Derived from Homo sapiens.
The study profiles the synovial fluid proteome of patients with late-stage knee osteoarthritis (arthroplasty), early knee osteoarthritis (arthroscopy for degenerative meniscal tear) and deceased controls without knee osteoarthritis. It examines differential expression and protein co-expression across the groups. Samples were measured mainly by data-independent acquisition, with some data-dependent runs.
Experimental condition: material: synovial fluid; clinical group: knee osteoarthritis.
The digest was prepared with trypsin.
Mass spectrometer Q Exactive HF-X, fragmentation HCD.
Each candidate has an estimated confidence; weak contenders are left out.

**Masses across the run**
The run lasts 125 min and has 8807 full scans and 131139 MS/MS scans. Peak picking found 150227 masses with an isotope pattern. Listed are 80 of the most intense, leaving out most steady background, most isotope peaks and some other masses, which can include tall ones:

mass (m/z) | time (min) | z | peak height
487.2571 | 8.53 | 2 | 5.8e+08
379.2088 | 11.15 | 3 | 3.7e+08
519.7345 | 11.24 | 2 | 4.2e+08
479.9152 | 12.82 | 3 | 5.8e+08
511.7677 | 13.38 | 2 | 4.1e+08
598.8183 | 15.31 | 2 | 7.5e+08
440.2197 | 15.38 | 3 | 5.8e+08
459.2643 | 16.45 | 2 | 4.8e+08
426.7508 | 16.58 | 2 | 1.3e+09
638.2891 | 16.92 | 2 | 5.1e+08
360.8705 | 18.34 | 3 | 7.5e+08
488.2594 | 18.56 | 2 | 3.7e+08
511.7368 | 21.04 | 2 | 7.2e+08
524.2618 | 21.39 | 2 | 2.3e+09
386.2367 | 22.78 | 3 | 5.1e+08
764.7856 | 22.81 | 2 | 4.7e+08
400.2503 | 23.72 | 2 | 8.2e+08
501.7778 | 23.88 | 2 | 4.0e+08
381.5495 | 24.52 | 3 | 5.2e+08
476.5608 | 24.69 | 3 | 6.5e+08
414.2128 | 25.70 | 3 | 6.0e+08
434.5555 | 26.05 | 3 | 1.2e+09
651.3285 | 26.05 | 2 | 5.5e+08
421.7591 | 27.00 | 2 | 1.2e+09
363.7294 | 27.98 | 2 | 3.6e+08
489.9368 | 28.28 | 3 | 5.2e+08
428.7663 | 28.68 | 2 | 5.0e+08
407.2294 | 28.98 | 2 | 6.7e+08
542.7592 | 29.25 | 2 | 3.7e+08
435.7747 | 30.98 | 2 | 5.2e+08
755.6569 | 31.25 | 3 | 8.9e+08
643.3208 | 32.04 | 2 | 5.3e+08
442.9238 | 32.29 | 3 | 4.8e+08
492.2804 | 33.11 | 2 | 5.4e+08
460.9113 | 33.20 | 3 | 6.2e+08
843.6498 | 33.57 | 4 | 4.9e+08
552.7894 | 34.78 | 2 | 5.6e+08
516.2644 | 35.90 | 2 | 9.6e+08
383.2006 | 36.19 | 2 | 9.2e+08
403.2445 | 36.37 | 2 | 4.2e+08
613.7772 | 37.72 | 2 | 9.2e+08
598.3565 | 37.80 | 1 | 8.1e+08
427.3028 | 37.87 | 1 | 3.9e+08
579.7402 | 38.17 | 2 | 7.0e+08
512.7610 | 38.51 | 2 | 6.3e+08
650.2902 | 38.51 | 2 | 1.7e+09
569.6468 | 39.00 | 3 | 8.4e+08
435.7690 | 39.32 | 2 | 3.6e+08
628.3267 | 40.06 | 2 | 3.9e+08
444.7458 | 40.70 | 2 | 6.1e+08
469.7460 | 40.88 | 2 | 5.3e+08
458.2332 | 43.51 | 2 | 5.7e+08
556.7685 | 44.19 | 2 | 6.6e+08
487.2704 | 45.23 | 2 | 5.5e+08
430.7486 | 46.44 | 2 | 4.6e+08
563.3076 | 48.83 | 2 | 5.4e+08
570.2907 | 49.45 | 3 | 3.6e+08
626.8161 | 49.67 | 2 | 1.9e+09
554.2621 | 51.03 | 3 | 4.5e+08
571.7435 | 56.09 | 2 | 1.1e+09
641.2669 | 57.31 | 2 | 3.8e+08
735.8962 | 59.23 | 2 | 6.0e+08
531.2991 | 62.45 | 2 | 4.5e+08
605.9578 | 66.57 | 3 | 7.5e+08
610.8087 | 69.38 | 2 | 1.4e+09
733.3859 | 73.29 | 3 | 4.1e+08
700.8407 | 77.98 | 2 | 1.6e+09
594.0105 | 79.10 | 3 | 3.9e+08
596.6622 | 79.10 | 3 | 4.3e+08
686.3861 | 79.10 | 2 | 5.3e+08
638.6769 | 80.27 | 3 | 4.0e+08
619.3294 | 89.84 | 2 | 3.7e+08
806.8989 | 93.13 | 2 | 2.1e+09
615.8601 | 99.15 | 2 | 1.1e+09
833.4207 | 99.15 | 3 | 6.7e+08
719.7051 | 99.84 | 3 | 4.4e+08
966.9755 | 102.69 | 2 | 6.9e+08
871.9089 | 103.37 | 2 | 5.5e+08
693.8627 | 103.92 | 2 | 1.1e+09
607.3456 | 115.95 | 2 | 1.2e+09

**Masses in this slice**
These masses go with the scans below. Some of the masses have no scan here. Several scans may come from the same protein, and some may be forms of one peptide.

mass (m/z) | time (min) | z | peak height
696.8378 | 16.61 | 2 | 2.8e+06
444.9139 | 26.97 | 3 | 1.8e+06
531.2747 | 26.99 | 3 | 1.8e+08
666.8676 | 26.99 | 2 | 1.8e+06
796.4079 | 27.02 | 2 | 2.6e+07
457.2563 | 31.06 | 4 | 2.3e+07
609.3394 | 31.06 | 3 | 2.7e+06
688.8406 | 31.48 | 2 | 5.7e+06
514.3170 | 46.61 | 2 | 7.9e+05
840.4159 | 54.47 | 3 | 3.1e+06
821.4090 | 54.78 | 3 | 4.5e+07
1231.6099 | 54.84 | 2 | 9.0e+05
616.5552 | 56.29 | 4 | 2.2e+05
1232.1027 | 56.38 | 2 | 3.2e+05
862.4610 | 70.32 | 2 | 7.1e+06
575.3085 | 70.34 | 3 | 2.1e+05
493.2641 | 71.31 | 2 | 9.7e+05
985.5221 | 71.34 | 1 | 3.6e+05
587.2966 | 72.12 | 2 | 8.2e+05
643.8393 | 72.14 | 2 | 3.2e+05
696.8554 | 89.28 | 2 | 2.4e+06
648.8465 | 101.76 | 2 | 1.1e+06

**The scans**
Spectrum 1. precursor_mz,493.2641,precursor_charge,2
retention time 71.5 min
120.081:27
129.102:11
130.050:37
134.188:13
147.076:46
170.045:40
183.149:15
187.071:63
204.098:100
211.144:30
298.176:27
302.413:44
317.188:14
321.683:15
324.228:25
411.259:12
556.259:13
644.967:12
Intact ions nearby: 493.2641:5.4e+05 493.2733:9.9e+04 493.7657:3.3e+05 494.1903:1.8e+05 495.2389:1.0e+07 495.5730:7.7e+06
Top hit: EESPLLIGQ - confident, 99%
Matched peaks:
mz,ion
130.050,y1-NH3
147.076,y1
183.149,PL-CO internal
187.071,y2-NH3
204.098,y2
211.144,PL internal
298.176,SPL internal
317.188,y3
324.228,PLL internal
411.259,SPLL internal
556.259,b5

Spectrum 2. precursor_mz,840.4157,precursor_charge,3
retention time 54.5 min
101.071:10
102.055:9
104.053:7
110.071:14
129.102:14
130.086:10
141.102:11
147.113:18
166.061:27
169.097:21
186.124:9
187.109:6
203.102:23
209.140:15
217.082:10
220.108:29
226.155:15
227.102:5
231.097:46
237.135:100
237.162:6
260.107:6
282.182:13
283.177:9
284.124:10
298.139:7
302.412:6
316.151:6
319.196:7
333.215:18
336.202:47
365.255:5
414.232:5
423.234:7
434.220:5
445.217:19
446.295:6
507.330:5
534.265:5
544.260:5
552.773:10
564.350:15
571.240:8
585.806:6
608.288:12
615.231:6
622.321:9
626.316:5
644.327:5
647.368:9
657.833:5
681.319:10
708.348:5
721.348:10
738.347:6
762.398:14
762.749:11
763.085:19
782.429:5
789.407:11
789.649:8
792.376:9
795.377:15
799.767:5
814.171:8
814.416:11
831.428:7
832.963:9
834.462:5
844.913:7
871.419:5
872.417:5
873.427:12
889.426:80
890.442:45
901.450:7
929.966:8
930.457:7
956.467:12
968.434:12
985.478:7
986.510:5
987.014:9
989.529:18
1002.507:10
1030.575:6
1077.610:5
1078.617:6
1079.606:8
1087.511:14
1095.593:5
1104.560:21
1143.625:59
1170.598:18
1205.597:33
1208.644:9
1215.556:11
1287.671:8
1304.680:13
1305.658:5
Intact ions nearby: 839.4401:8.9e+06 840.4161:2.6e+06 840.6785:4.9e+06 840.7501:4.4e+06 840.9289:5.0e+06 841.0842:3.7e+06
Top hit: TEIDK[Carbamidomethyl]PSQMQVTDVQDNSISVK - possible, 55%; alternatively TEID[Carbamidomethyl]KPSQMQVTDVQDNSISVK - unlikely, 20%
Matched peaks (first sequence):
mz,ion
101.071,Q immonium
102.055,E immonium
104.053,M immonium
129.102,y1-H2O
130.086,y1-NH3
147.113,y1
203.102,a2
231.097,b2
298.139,VTD-H2O internal
316.151,VTD internal
333.215,y3
414.232,IDK[Carbamidomethyl] internal
446.295,y4
544.260,b9++
552.773,y10++
608.288,b10++
626.316,b5-H2O
644.327,b5
647.368,y6
657.833,b11++
708.348,b12++
762.398,y7
873.427,y8-NH3
890.442,y8
956.467,b8
989.529,y9
1087.511,b9
1104.560,y10
1205.597,y11
1215.556,b10
1304.680,y12

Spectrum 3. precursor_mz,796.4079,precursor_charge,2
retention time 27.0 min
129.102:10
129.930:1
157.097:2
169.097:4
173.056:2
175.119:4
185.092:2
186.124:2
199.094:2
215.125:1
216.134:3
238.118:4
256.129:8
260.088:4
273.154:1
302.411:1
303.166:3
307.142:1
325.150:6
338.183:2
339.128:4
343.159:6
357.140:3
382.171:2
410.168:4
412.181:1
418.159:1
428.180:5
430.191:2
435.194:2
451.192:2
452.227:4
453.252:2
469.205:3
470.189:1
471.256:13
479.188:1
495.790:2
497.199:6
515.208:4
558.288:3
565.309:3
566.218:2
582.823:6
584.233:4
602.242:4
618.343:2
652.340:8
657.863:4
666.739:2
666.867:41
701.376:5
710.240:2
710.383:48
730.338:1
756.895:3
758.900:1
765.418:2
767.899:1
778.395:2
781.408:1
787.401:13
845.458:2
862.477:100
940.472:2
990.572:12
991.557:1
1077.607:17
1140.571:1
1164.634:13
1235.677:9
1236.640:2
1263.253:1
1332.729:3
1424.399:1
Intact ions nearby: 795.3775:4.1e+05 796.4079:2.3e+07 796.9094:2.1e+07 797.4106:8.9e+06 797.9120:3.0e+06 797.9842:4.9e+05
Top hit: GDSPASSKPISINYR - confident, 99%
Matched peaks:
mz,ion
157.097,SP-CO internal
169.097,PA internal
173.056,b2
175.119,y1
185.092,SP internal
216.134,SK internal
238.118,SPA-H2O internal
256.129,SPA internal
260.088,b3
303.166,SSK internal
338.183,y2
339.128,b4-H2O
343.159,SPAS internal
357.140,b4
410.168,b5-H2O
428.180,b5
435.194,y3-NH3
452.227,y3
471.256,PASSK internal
495.790,y8++
497.199,b6-H2O
515.208,b6
565.309,y4
582.823,y10++
584.233,b7-H2O
602.242,b7
618.343,y11++
652.340,y5
657.863,y12-H2O++
666.867,y12++
701.376,y13-H2O++
710.383,y13++
730.338,b8
765.418,y6
767.899,y14++
787.401,prec-H2O++
845.458,y7-NH3
862.477,y7
940.472,b10
990.572,y8
1077.607,y9
1164.634,y10
1235.677,y11
1332.729,y12

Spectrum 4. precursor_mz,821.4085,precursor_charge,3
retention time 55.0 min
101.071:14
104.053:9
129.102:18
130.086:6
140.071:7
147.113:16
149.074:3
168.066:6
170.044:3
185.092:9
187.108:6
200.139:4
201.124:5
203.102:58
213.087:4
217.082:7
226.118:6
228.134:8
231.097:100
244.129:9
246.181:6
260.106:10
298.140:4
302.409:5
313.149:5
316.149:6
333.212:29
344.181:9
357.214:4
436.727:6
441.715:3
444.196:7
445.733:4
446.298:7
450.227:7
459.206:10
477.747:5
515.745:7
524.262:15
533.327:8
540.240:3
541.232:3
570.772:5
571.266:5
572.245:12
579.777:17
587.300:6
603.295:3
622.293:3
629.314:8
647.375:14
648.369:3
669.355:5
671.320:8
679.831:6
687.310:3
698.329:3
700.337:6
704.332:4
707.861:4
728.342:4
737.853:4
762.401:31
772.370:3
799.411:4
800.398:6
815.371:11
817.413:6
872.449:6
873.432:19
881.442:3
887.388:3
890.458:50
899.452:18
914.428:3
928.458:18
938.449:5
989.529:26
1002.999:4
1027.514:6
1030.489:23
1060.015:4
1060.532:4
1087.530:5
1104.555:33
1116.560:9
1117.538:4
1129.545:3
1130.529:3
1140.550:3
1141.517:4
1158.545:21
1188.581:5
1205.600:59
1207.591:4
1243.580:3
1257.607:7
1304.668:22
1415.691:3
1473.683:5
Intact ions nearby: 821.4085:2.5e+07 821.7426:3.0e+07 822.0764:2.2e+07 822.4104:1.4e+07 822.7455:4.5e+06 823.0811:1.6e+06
Top hit: TEIDKPSQMQVTDVQDNSISVK - confident, 99%
Matched peaks:
mz,ion
101.071,Q immonium
104.053,M immonium
129.102,y1-H2O
130.086,y1-NH3
147.113,y1
185.092,PS internal
187.108,SV internal
200.139,QV-CO internal
201.124,VT internal
203.102,a2
213.087,b2-H2O
217.082,TD internal
228.134,QV internal
231.097,b2
244.129,DK internal
246.181,y2
260.106,QM internal
298.140,VTD-H2O internal
313.149,PSQ internal
316.149,VTD internal
333.212,y3
344.181,b3
357.214,IDK internal
436.727,y8-H2O++
441.715,b8-NH3++
445.733,y8++
446.298,y4
450.227,b8++
459.206,b4
515.745,b9++
533.327,y5
570.772,b10-H2O++
571.266,b10-NH3++
572.245,PSQMQ internal
579.777,b10++
587.300,b5
603.295,y11++
629.314,b11++
647.375,y6
671.320,b12-NH3++
679.831,b12++
707.861,y13-H2O++
728.342,b13-H2O++
762.401,y7
872.449,y8-H2O
873.432,y8-NH3
881.442,b8-H2O
890.458,y8
899.452,b8
938.449,y17++
989.529,y9
1030.489,b9
1060.015,y19++
1087.530,y10-NH3
1104.555,y10
1116.560,y20++
1140.550,b10-H2O
1141.517,b10-NH3
1158.545,b10
1188.581,y11-NH3
1205.600,y11
1257.607,b11
1304.668,y12
1415.691,y13-NH3
1473.683,b13

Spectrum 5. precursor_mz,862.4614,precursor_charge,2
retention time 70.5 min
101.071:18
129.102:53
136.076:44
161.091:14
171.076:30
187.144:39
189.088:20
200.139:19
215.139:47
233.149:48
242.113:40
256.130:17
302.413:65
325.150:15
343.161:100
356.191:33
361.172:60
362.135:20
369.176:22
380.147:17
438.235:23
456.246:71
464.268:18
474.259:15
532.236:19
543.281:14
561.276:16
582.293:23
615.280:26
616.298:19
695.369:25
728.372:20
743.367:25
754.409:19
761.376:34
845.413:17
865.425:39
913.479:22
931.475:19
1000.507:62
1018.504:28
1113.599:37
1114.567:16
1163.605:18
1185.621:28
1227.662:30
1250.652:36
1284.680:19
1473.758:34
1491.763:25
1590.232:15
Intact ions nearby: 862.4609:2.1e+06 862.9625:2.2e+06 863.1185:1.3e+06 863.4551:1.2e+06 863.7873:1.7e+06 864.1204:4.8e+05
Top hit: STATISGLKPGVDYTIT - probable, 90%
Matched peaks:
mz,ion
136.076,Y immonium
161.091,a2
171.076,b2-H2O
189.088,b2
215.139,y2-H2O
233.149,y2
242.113,b3-H2O
343.161,b4-H2O
361.172,b4
362.135,DYT-H2O internal
369.176,PGVD internal
380.147,DYT internal
456.246,b5-H2O
474.259,b5
532.236,PGVDY internal
543.281,b6-H2O
865.425,y8
1227.662,b13
1250.652,y12
1473.758,b15-H2O
1491.763,b15

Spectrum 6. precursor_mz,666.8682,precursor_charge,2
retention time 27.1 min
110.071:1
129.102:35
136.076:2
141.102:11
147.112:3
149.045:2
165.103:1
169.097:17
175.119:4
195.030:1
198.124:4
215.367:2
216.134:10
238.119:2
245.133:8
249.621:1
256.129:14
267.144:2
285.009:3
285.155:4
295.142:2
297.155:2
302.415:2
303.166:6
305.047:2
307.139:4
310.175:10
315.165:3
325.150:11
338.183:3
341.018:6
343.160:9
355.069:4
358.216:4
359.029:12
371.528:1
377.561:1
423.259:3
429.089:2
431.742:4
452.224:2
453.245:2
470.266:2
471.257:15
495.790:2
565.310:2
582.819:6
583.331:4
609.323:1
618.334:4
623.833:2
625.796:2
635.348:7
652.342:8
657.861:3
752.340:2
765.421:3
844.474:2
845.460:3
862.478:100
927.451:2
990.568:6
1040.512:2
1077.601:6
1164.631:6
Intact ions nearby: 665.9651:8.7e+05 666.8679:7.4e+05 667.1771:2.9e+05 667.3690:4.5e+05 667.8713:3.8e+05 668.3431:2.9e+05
Compared with scan 3, this peptide measures about 259.08 Da lighter. Shared peaks include scan 3's y6, y7, y8, y8++, y9, y10, y10++ and y11++. Shifted by that mass: scan 3's b5 to 169.097 (b2 here), b6 to 256.129 (b3 here), b7 to 343.160 (b4 here), b8 to 471.257 (b5 here).
Top hit: PASSKPISINYR - confident, 99%
Matched peaks:
mz,ion
136.076,Y immonium
141.102,a2
169.097,b2
175.119,y1
198.124,SK-H2O internal
216.134,SK internal
238.119,b3-H2O
256.129,b3
285.155,SSK-H2O internal
303.166,SSK internal
315.165,a4
325.150,b4-H2O
338.183,y2
343.160,b4
431.742,y7++
452.224,y3
453.245,b5-H2O
471.257,b5
495.790,y8++
565.310,y4
582.819,y10++
618.334,y11++
652.342,y5
657.861,prec-H2O++
765.421,y6
844.474,y7-H2O
845.460,y7-NH3
862.478,y7
990.568,y8
1077.601,y9
1164.631,y10

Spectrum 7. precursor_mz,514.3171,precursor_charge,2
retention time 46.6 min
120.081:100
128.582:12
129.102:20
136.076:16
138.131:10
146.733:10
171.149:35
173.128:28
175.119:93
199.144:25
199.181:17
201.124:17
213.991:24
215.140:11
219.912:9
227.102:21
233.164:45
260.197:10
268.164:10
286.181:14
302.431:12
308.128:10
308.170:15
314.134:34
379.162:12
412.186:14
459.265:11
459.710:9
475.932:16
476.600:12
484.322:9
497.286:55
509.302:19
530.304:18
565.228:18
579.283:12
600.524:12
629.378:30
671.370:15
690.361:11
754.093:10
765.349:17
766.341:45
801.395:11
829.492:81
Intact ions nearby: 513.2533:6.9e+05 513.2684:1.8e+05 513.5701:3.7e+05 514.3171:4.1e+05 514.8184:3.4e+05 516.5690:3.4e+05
Top hit: VVSIVALNGR - confident, 99%
Matched peaks:
mz,ion
171.149,a2
175.119,y1
199.144,b2
268.164,b3-H2O
286.181,b3
459.265,y4
530.304,y5
629.378,y6
829.492,y8

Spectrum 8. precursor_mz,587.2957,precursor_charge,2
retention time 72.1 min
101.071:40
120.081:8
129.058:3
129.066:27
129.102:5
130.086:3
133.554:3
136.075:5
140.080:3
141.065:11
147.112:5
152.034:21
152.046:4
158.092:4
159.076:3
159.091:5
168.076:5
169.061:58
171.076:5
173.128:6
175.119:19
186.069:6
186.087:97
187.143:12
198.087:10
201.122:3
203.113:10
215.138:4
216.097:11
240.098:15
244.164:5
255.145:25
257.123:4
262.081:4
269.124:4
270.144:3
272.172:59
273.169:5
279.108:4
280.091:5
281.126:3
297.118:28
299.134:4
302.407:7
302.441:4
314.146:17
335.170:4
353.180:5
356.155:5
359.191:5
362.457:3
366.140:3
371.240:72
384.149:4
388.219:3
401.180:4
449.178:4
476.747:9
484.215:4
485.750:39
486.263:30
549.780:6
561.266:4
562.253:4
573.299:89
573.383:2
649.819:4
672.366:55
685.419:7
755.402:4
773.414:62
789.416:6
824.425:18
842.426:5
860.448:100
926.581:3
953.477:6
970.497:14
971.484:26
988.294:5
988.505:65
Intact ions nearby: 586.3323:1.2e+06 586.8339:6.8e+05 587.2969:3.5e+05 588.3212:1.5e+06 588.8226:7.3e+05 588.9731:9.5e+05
Top hit: GQQSTVSDVPR - confident, 99%
Matched peaks:
mz,ion
101.071,Q immonium
158.092,a2
168.076,b2-H2O
169.061,b2-NH3
173.128,TV-CO internal
175.119,y1
186.087,b2
198.087,QS-H2O internal
201.122,TV internal
216.097,QS internal
255.145,y2-NH3
257.123,QQ internal
272.172,y2
297.118,b3-NH3
314.146,b3
371.240,y3
384.149,b4-NH3
401.180,b4
484.215,b5-H2O
485.750,y9-H2O++
486.263,y4
549.780,y10-H2O++
573.299,y5
672.366,y6
755.402,y7-H2O
773.414,y7
860.448,y8
970.497,y9-H2O
971.484,y9-NH3
988.505,y9

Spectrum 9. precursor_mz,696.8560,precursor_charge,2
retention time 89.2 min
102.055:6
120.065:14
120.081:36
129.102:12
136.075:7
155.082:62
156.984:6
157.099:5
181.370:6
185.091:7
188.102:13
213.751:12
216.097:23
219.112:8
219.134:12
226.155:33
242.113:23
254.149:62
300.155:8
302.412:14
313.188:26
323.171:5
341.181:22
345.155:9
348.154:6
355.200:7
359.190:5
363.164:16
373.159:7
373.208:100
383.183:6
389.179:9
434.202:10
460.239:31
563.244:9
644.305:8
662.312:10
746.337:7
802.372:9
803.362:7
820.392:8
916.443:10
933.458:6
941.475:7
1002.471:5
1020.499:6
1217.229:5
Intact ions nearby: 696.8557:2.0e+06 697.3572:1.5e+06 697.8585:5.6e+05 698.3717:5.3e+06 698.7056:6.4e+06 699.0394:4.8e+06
Top hit: NTFAEVTGLSPGVT - confident, 99%
Matched peaks:
mz,ion
102.055,y1-H2O
120.065,y1
120.081,F immonium
155.082,PG internal
185.091,SP internal
188.102,a2
216.097,b2
219.112,FA internal
219.134,y2
242.113,SPG internal
254.149,PGV internal
300.155,AEV internal
341.181,SPGV internal
345.155,b3-H2O
348.154,FAE internal
355.200,y4-H2O
359.190,TGLS internal
363.164,b3
373.208,y4
434.202,b4
460.239,y5
563.244,b5
644.305,b6-H2O
662.312,b6
746.337,b7-NH3
802.372,b8-H2O
803.362,b8-NH3
916.443,b9-NH3
933.458,b9
1020.499,b10

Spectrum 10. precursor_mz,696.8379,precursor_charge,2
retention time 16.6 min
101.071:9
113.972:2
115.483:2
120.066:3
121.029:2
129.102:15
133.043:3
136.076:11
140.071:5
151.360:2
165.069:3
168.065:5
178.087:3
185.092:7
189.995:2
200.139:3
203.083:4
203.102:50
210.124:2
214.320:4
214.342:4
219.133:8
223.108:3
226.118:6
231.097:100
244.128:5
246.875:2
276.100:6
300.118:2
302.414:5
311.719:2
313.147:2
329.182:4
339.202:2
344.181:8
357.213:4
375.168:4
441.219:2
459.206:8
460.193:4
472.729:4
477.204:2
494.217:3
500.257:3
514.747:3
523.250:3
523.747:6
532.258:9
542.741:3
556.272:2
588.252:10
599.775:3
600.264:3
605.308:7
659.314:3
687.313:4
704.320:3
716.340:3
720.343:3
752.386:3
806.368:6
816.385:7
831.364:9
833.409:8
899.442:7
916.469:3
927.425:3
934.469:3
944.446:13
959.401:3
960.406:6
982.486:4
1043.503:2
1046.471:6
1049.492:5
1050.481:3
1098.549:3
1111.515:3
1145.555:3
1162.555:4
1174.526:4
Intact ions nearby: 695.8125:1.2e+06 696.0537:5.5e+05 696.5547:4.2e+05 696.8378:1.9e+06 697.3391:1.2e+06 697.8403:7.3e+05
Against scan 4, the neutral mass is about 1069.54 Da lighter. Recurring here: scan 4's b2, b3, b4 and b8.
Top hit: TEIDKPSQM[Oxidation]QVT - confident, 99%
Matched peaks:
mz,ion
101.071,Q immonium
120.066,y1
185.092,PS internal
203.102,a2
219.133,y2
231.097,b2
244.128,DK internal
276.100,QM[Oxidation] internal
313.147,PSQ internal
329.182,y3-H2O
344.181,b3
357.213,IDK internal
375.168,M[Oxidation]QV internal
441.219,b8-H2O++
459.206,b4
477.204,y4-NH3
514.747,b9-H2O++
523.747,b9++
687.313,PSQM[Oxidation]QV internal
806.368,y7
899.442,b8
916.469,y8-H2O
934.469,y8
982.486,b9-CH4SO
1046.471,b9
1049.492,y9
1145.555,y10-NH3
1162.555,y10
1174.526,b10

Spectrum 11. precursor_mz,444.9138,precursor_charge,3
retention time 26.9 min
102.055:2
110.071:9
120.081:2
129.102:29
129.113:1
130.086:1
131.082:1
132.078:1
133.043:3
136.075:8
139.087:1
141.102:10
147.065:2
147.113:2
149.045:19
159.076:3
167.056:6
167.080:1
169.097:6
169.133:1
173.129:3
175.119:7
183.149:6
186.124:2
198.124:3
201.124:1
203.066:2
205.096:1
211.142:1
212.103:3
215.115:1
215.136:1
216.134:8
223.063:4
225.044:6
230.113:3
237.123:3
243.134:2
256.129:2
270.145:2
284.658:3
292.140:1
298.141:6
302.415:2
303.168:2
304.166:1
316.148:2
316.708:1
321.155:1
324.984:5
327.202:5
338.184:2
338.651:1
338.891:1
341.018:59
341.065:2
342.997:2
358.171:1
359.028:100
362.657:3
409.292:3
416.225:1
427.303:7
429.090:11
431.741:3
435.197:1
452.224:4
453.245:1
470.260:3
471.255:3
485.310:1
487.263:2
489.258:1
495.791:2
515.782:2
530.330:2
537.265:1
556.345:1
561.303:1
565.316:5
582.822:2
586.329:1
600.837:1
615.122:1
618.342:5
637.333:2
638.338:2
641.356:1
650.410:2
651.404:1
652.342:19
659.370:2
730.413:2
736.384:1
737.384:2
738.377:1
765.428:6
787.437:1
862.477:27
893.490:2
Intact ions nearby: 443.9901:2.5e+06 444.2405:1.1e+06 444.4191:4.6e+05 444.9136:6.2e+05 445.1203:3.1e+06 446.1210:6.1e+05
Same neutral mass as scan 6, at another charge and at about the same time. Shared peaks include that scan's y4, y5, y6, y7, y7++, y8++, y10++ and y11++.
Top hit: PASSKPISINYR - confident, 99%
Matched peaks:
mz,ion
129.113,R immonium
136.075,Y immonium
141.102,a2
169.097,b2
175.119,y1
256.129,b3
284.658,b6++
303.168,SSK internal
321.155,y2-NH3
338.184,y2
431.741,y7++
435.197,y3-NH3
452.224,y3
453.245,b5-H2O
471.255,b5
495.791,y8++
565.316,y4
582.822,y10++
618.342,y11++
652.342,y5
765.428,y6
862.477,y7

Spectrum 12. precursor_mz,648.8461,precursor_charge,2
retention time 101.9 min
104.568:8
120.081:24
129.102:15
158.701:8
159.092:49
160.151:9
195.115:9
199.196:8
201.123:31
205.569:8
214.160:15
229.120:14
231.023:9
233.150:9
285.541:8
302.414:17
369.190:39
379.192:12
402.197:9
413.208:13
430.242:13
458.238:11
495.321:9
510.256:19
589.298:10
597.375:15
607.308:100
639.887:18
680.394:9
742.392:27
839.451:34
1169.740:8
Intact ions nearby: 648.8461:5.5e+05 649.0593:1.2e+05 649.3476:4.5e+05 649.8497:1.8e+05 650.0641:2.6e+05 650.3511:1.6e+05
Top hit: VTWAPPPSIDLT - probable, 85%
Matched peaks:
mz,ion
159.092,W immonium
201.123,b2
233.150,y2
369.190,b3-H2O
430.242,a4
458.238,b4
510.256,PPSID internal
607.308,PPPSID internal
742.392,y7
839.451,y8

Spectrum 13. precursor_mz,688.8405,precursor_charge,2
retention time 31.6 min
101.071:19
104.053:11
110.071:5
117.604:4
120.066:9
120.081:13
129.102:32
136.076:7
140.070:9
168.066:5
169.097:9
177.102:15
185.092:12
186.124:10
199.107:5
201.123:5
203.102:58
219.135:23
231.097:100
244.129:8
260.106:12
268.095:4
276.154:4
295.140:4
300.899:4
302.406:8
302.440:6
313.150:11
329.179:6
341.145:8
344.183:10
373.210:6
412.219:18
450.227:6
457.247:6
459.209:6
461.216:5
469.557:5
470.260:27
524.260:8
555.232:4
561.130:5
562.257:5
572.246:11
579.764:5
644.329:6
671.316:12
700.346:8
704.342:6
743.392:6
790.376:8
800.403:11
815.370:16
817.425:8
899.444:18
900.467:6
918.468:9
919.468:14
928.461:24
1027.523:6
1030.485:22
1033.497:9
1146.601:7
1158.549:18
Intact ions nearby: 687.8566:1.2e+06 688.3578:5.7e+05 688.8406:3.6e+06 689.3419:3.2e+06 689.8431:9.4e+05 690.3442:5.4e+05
Against scan 10, this peptide measures about 15.99 Da lighter. Shared peaks include that scan's b2, b3, b4, b8, y1 and y2. Moved by the same mass: scan 10's b9 to 1030.485, b10 to 1158.549, y7 to 790.376, y8 to 918.468, y9 to 1033.497.
Top hit: TEIDKPSQMQVT - confident, 99%
Matched peaks:
mz,ion
101.071,Q immonium
104.053,M immonium
120.066,y1
185.092,PS internal
201.123,y2-H2O
203.102,a2
219.135,y2
231.097,b2
244.129,DK internal
260.106,QM internal
295.140,PSQ-H2O internal
313.150,PSQ internal
329.179,y3-H2O
344.183,b3
450.227,b8++
459.209,b4
572.246,PSQMQ internal
671.316,PSQMQV internal
790.376,y7
899.444,b8
900.467,y8-H2O
918.468,y8
1030.485,b9
1033.497,y9
1146.601,y10
1158.549,b10

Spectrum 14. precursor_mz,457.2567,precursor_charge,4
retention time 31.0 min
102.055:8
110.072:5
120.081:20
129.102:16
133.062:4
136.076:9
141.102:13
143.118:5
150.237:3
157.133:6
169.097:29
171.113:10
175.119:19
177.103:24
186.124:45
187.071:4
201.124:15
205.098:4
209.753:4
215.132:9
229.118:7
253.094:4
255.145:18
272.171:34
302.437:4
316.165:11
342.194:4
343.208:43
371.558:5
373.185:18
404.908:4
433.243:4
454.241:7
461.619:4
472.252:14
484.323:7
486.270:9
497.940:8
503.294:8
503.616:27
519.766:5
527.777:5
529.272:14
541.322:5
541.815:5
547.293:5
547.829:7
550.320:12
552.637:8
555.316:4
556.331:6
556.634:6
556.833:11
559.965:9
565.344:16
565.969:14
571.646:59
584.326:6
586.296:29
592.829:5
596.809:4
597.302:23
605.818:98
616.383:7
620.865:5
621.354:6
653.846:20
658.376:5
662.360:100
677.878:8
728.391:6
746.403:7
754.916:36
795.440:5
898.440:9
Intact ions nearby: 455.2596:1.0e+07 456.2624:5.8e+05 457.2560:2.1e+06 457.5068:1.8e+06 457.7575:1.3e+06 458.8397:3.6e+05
Top hit: IGFK[Carbamidomethyl]LGVRPSQGGEAPR - probable, 85%
Matched peaks:
mz,ion
102.055,E immonium
120.081,F immonium
141.102,AP-CO internal
143.118,a2
169.097,AP internal
171.113,b2
175.119,y1
177.103,GF-CO internal
187.071,GE internal
205.098,GF internal
255.145,y2-NH3
272.171,y2
343.208,y3
371.558,b10+++
454.241,y4-H2O
472.252,y4
486.270,b4-NH3
503.294,b4
503.616,y14+++
527.777,y10++
529.272,y5
547.829,b10-H2O++
552.637,y15+++
556.833,b10++
571.646,y16+++
586.296,y6
596.809,y12-H2O++
597.302,y12-NH3++
605.818,y12++
616.383,b5
620.865,b11++
653.846,y13-NH3++
662.360,y13++
677.878,b13++
746.403,y14-NH3++
754.916,y14++
898.440,y9

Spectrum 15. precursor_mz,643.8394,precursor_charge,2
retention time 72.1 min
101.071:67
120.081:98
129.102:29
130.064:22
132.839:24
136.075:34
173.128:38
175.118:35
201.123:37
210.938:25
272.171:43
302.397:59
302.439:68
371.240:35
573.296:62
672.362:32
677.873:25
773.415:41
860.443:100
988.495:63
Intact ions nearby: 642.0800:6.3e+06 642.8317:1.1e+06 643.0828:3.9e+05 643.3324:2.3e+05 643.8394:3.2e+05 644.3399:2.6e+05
Against scan 8, this peptide measures about 113.09 Da heavier. The two peak together, so the shorter may have broken off the longer in the ion source. The peaks in common include that scan's y1, y2, y3, y5, y6, y7, y8 and y9.
Top hit: IGQQSTVSDVPR - confident, 99%
Matched peaks:
mz,ion
101.071,Q immonium
173.128,TV-CO internal
175.118,y1
201.123,TV internal
272.171,y2
371.240,y3
573.296,y5
672.362,y6
773.415,y7
860.443,y8
988.495,y9

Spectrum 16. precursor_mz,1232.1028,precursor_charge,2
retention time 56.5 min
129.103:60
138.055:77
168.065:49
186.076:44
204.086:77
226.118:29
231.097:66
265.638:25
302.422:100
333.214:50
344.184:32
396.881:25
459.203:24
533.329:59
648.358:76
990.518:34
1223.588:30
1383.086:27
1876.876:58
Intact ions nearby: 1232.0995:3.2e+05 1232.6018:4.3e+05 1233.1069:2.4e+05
Relative to scan 4, this peptide measures about 0.99 Da heavier. The peaks in common include that scan's b2, b3, b4, y3 and y5. Moved by the same mass: that scan's y6 to 648.358, y9 to 990.518.
Top hit: TEIDKPSQMQVTDVQDN[Deamidated]SISVK - probable, 90%
Matched peaks:
mz,ion
129.103,y1-H2O
231.097,b2
333.214,y3
344.184,b3
459.203,b4
533.329,y5
648.358,y6
990.518,y9
1223.588,prec-NH3++
1876.876,y17

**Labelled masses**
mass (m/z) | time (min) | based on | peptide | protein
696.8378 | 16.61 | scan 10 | TEIDKPSQM[Oxidation]QVT | FN1
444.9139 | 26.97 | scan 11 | PASSKPISINYR | FN1
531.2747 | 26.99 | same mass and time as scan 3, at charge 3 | GDSPASSKPISINYR | FN1
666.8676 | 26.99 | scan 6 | PASSKPISINYR | FN1
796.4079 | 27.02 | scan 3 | GDSPASSKPISINYR | FN1
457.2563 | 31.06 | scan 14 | IGFK[Carbamidomethyl]LGVRPSQGGEAPR | FN1
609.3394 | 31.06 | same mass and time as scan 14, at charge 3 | IGFK[Carbamidomethyl]LGVRPSQGGEAPR | FN1
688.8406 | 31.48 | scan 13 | TEIDKPSQMQVT | FN1
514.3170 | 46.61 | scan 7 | VVSIVALNGR | FN1
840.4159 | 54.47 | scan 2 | TEIDK[Carbamidomethyl]PSQMQVTDVQDNSISVK (uncertain) | FN1, if the peptide is right
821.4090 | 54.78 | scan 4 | TEIDKPSQMQVTDVQDNSISVK | FN1
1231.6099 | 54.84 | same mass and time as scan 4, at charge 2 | TEIDKPSQMQVTDVQDNSISVK | FN1
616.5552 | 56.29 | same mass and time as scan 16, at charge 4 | TEIDKPSQMQVTDVQDN[Deamidated]SISVK | FN1
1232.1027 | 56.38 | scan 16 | TEIDKPSQMQVTDVQDN[Deamidated]SISVK | FN1
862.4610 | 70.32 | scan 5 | STATISGLKPGVDYTIT | FN1
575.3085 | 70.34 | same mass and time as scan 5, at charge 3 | STATISGLKPGVDYTIT | FN1
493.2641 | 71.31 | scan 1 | EESPLLIGQ | FN1
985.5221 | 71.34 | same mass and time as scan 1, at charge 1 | EESPLLIGQ | FN1
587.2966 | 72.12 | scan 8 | GQQSTVSDVPR | FN1
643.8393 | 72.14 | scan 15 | IGQQSTVSDVPR | FN1
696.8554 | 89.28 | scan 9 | NTFAEVTGLSPGVT | FN1
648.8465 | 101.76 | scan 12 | VTWAPPPSIDLT | FN1

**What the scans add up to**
- Scans 1, 3, 4, 5, 6, 7, 8, 9, 10, 11, 12, 13, 14, 15 and 16: 12 peptides of Fibronectin (FN1, P02751). These scans cover residues 959-972, 1113-1129, 1376-1387, 1516-1543, 1592-1608 and 1616-1652 of its 2477 residues. Scan 2 may belong here too.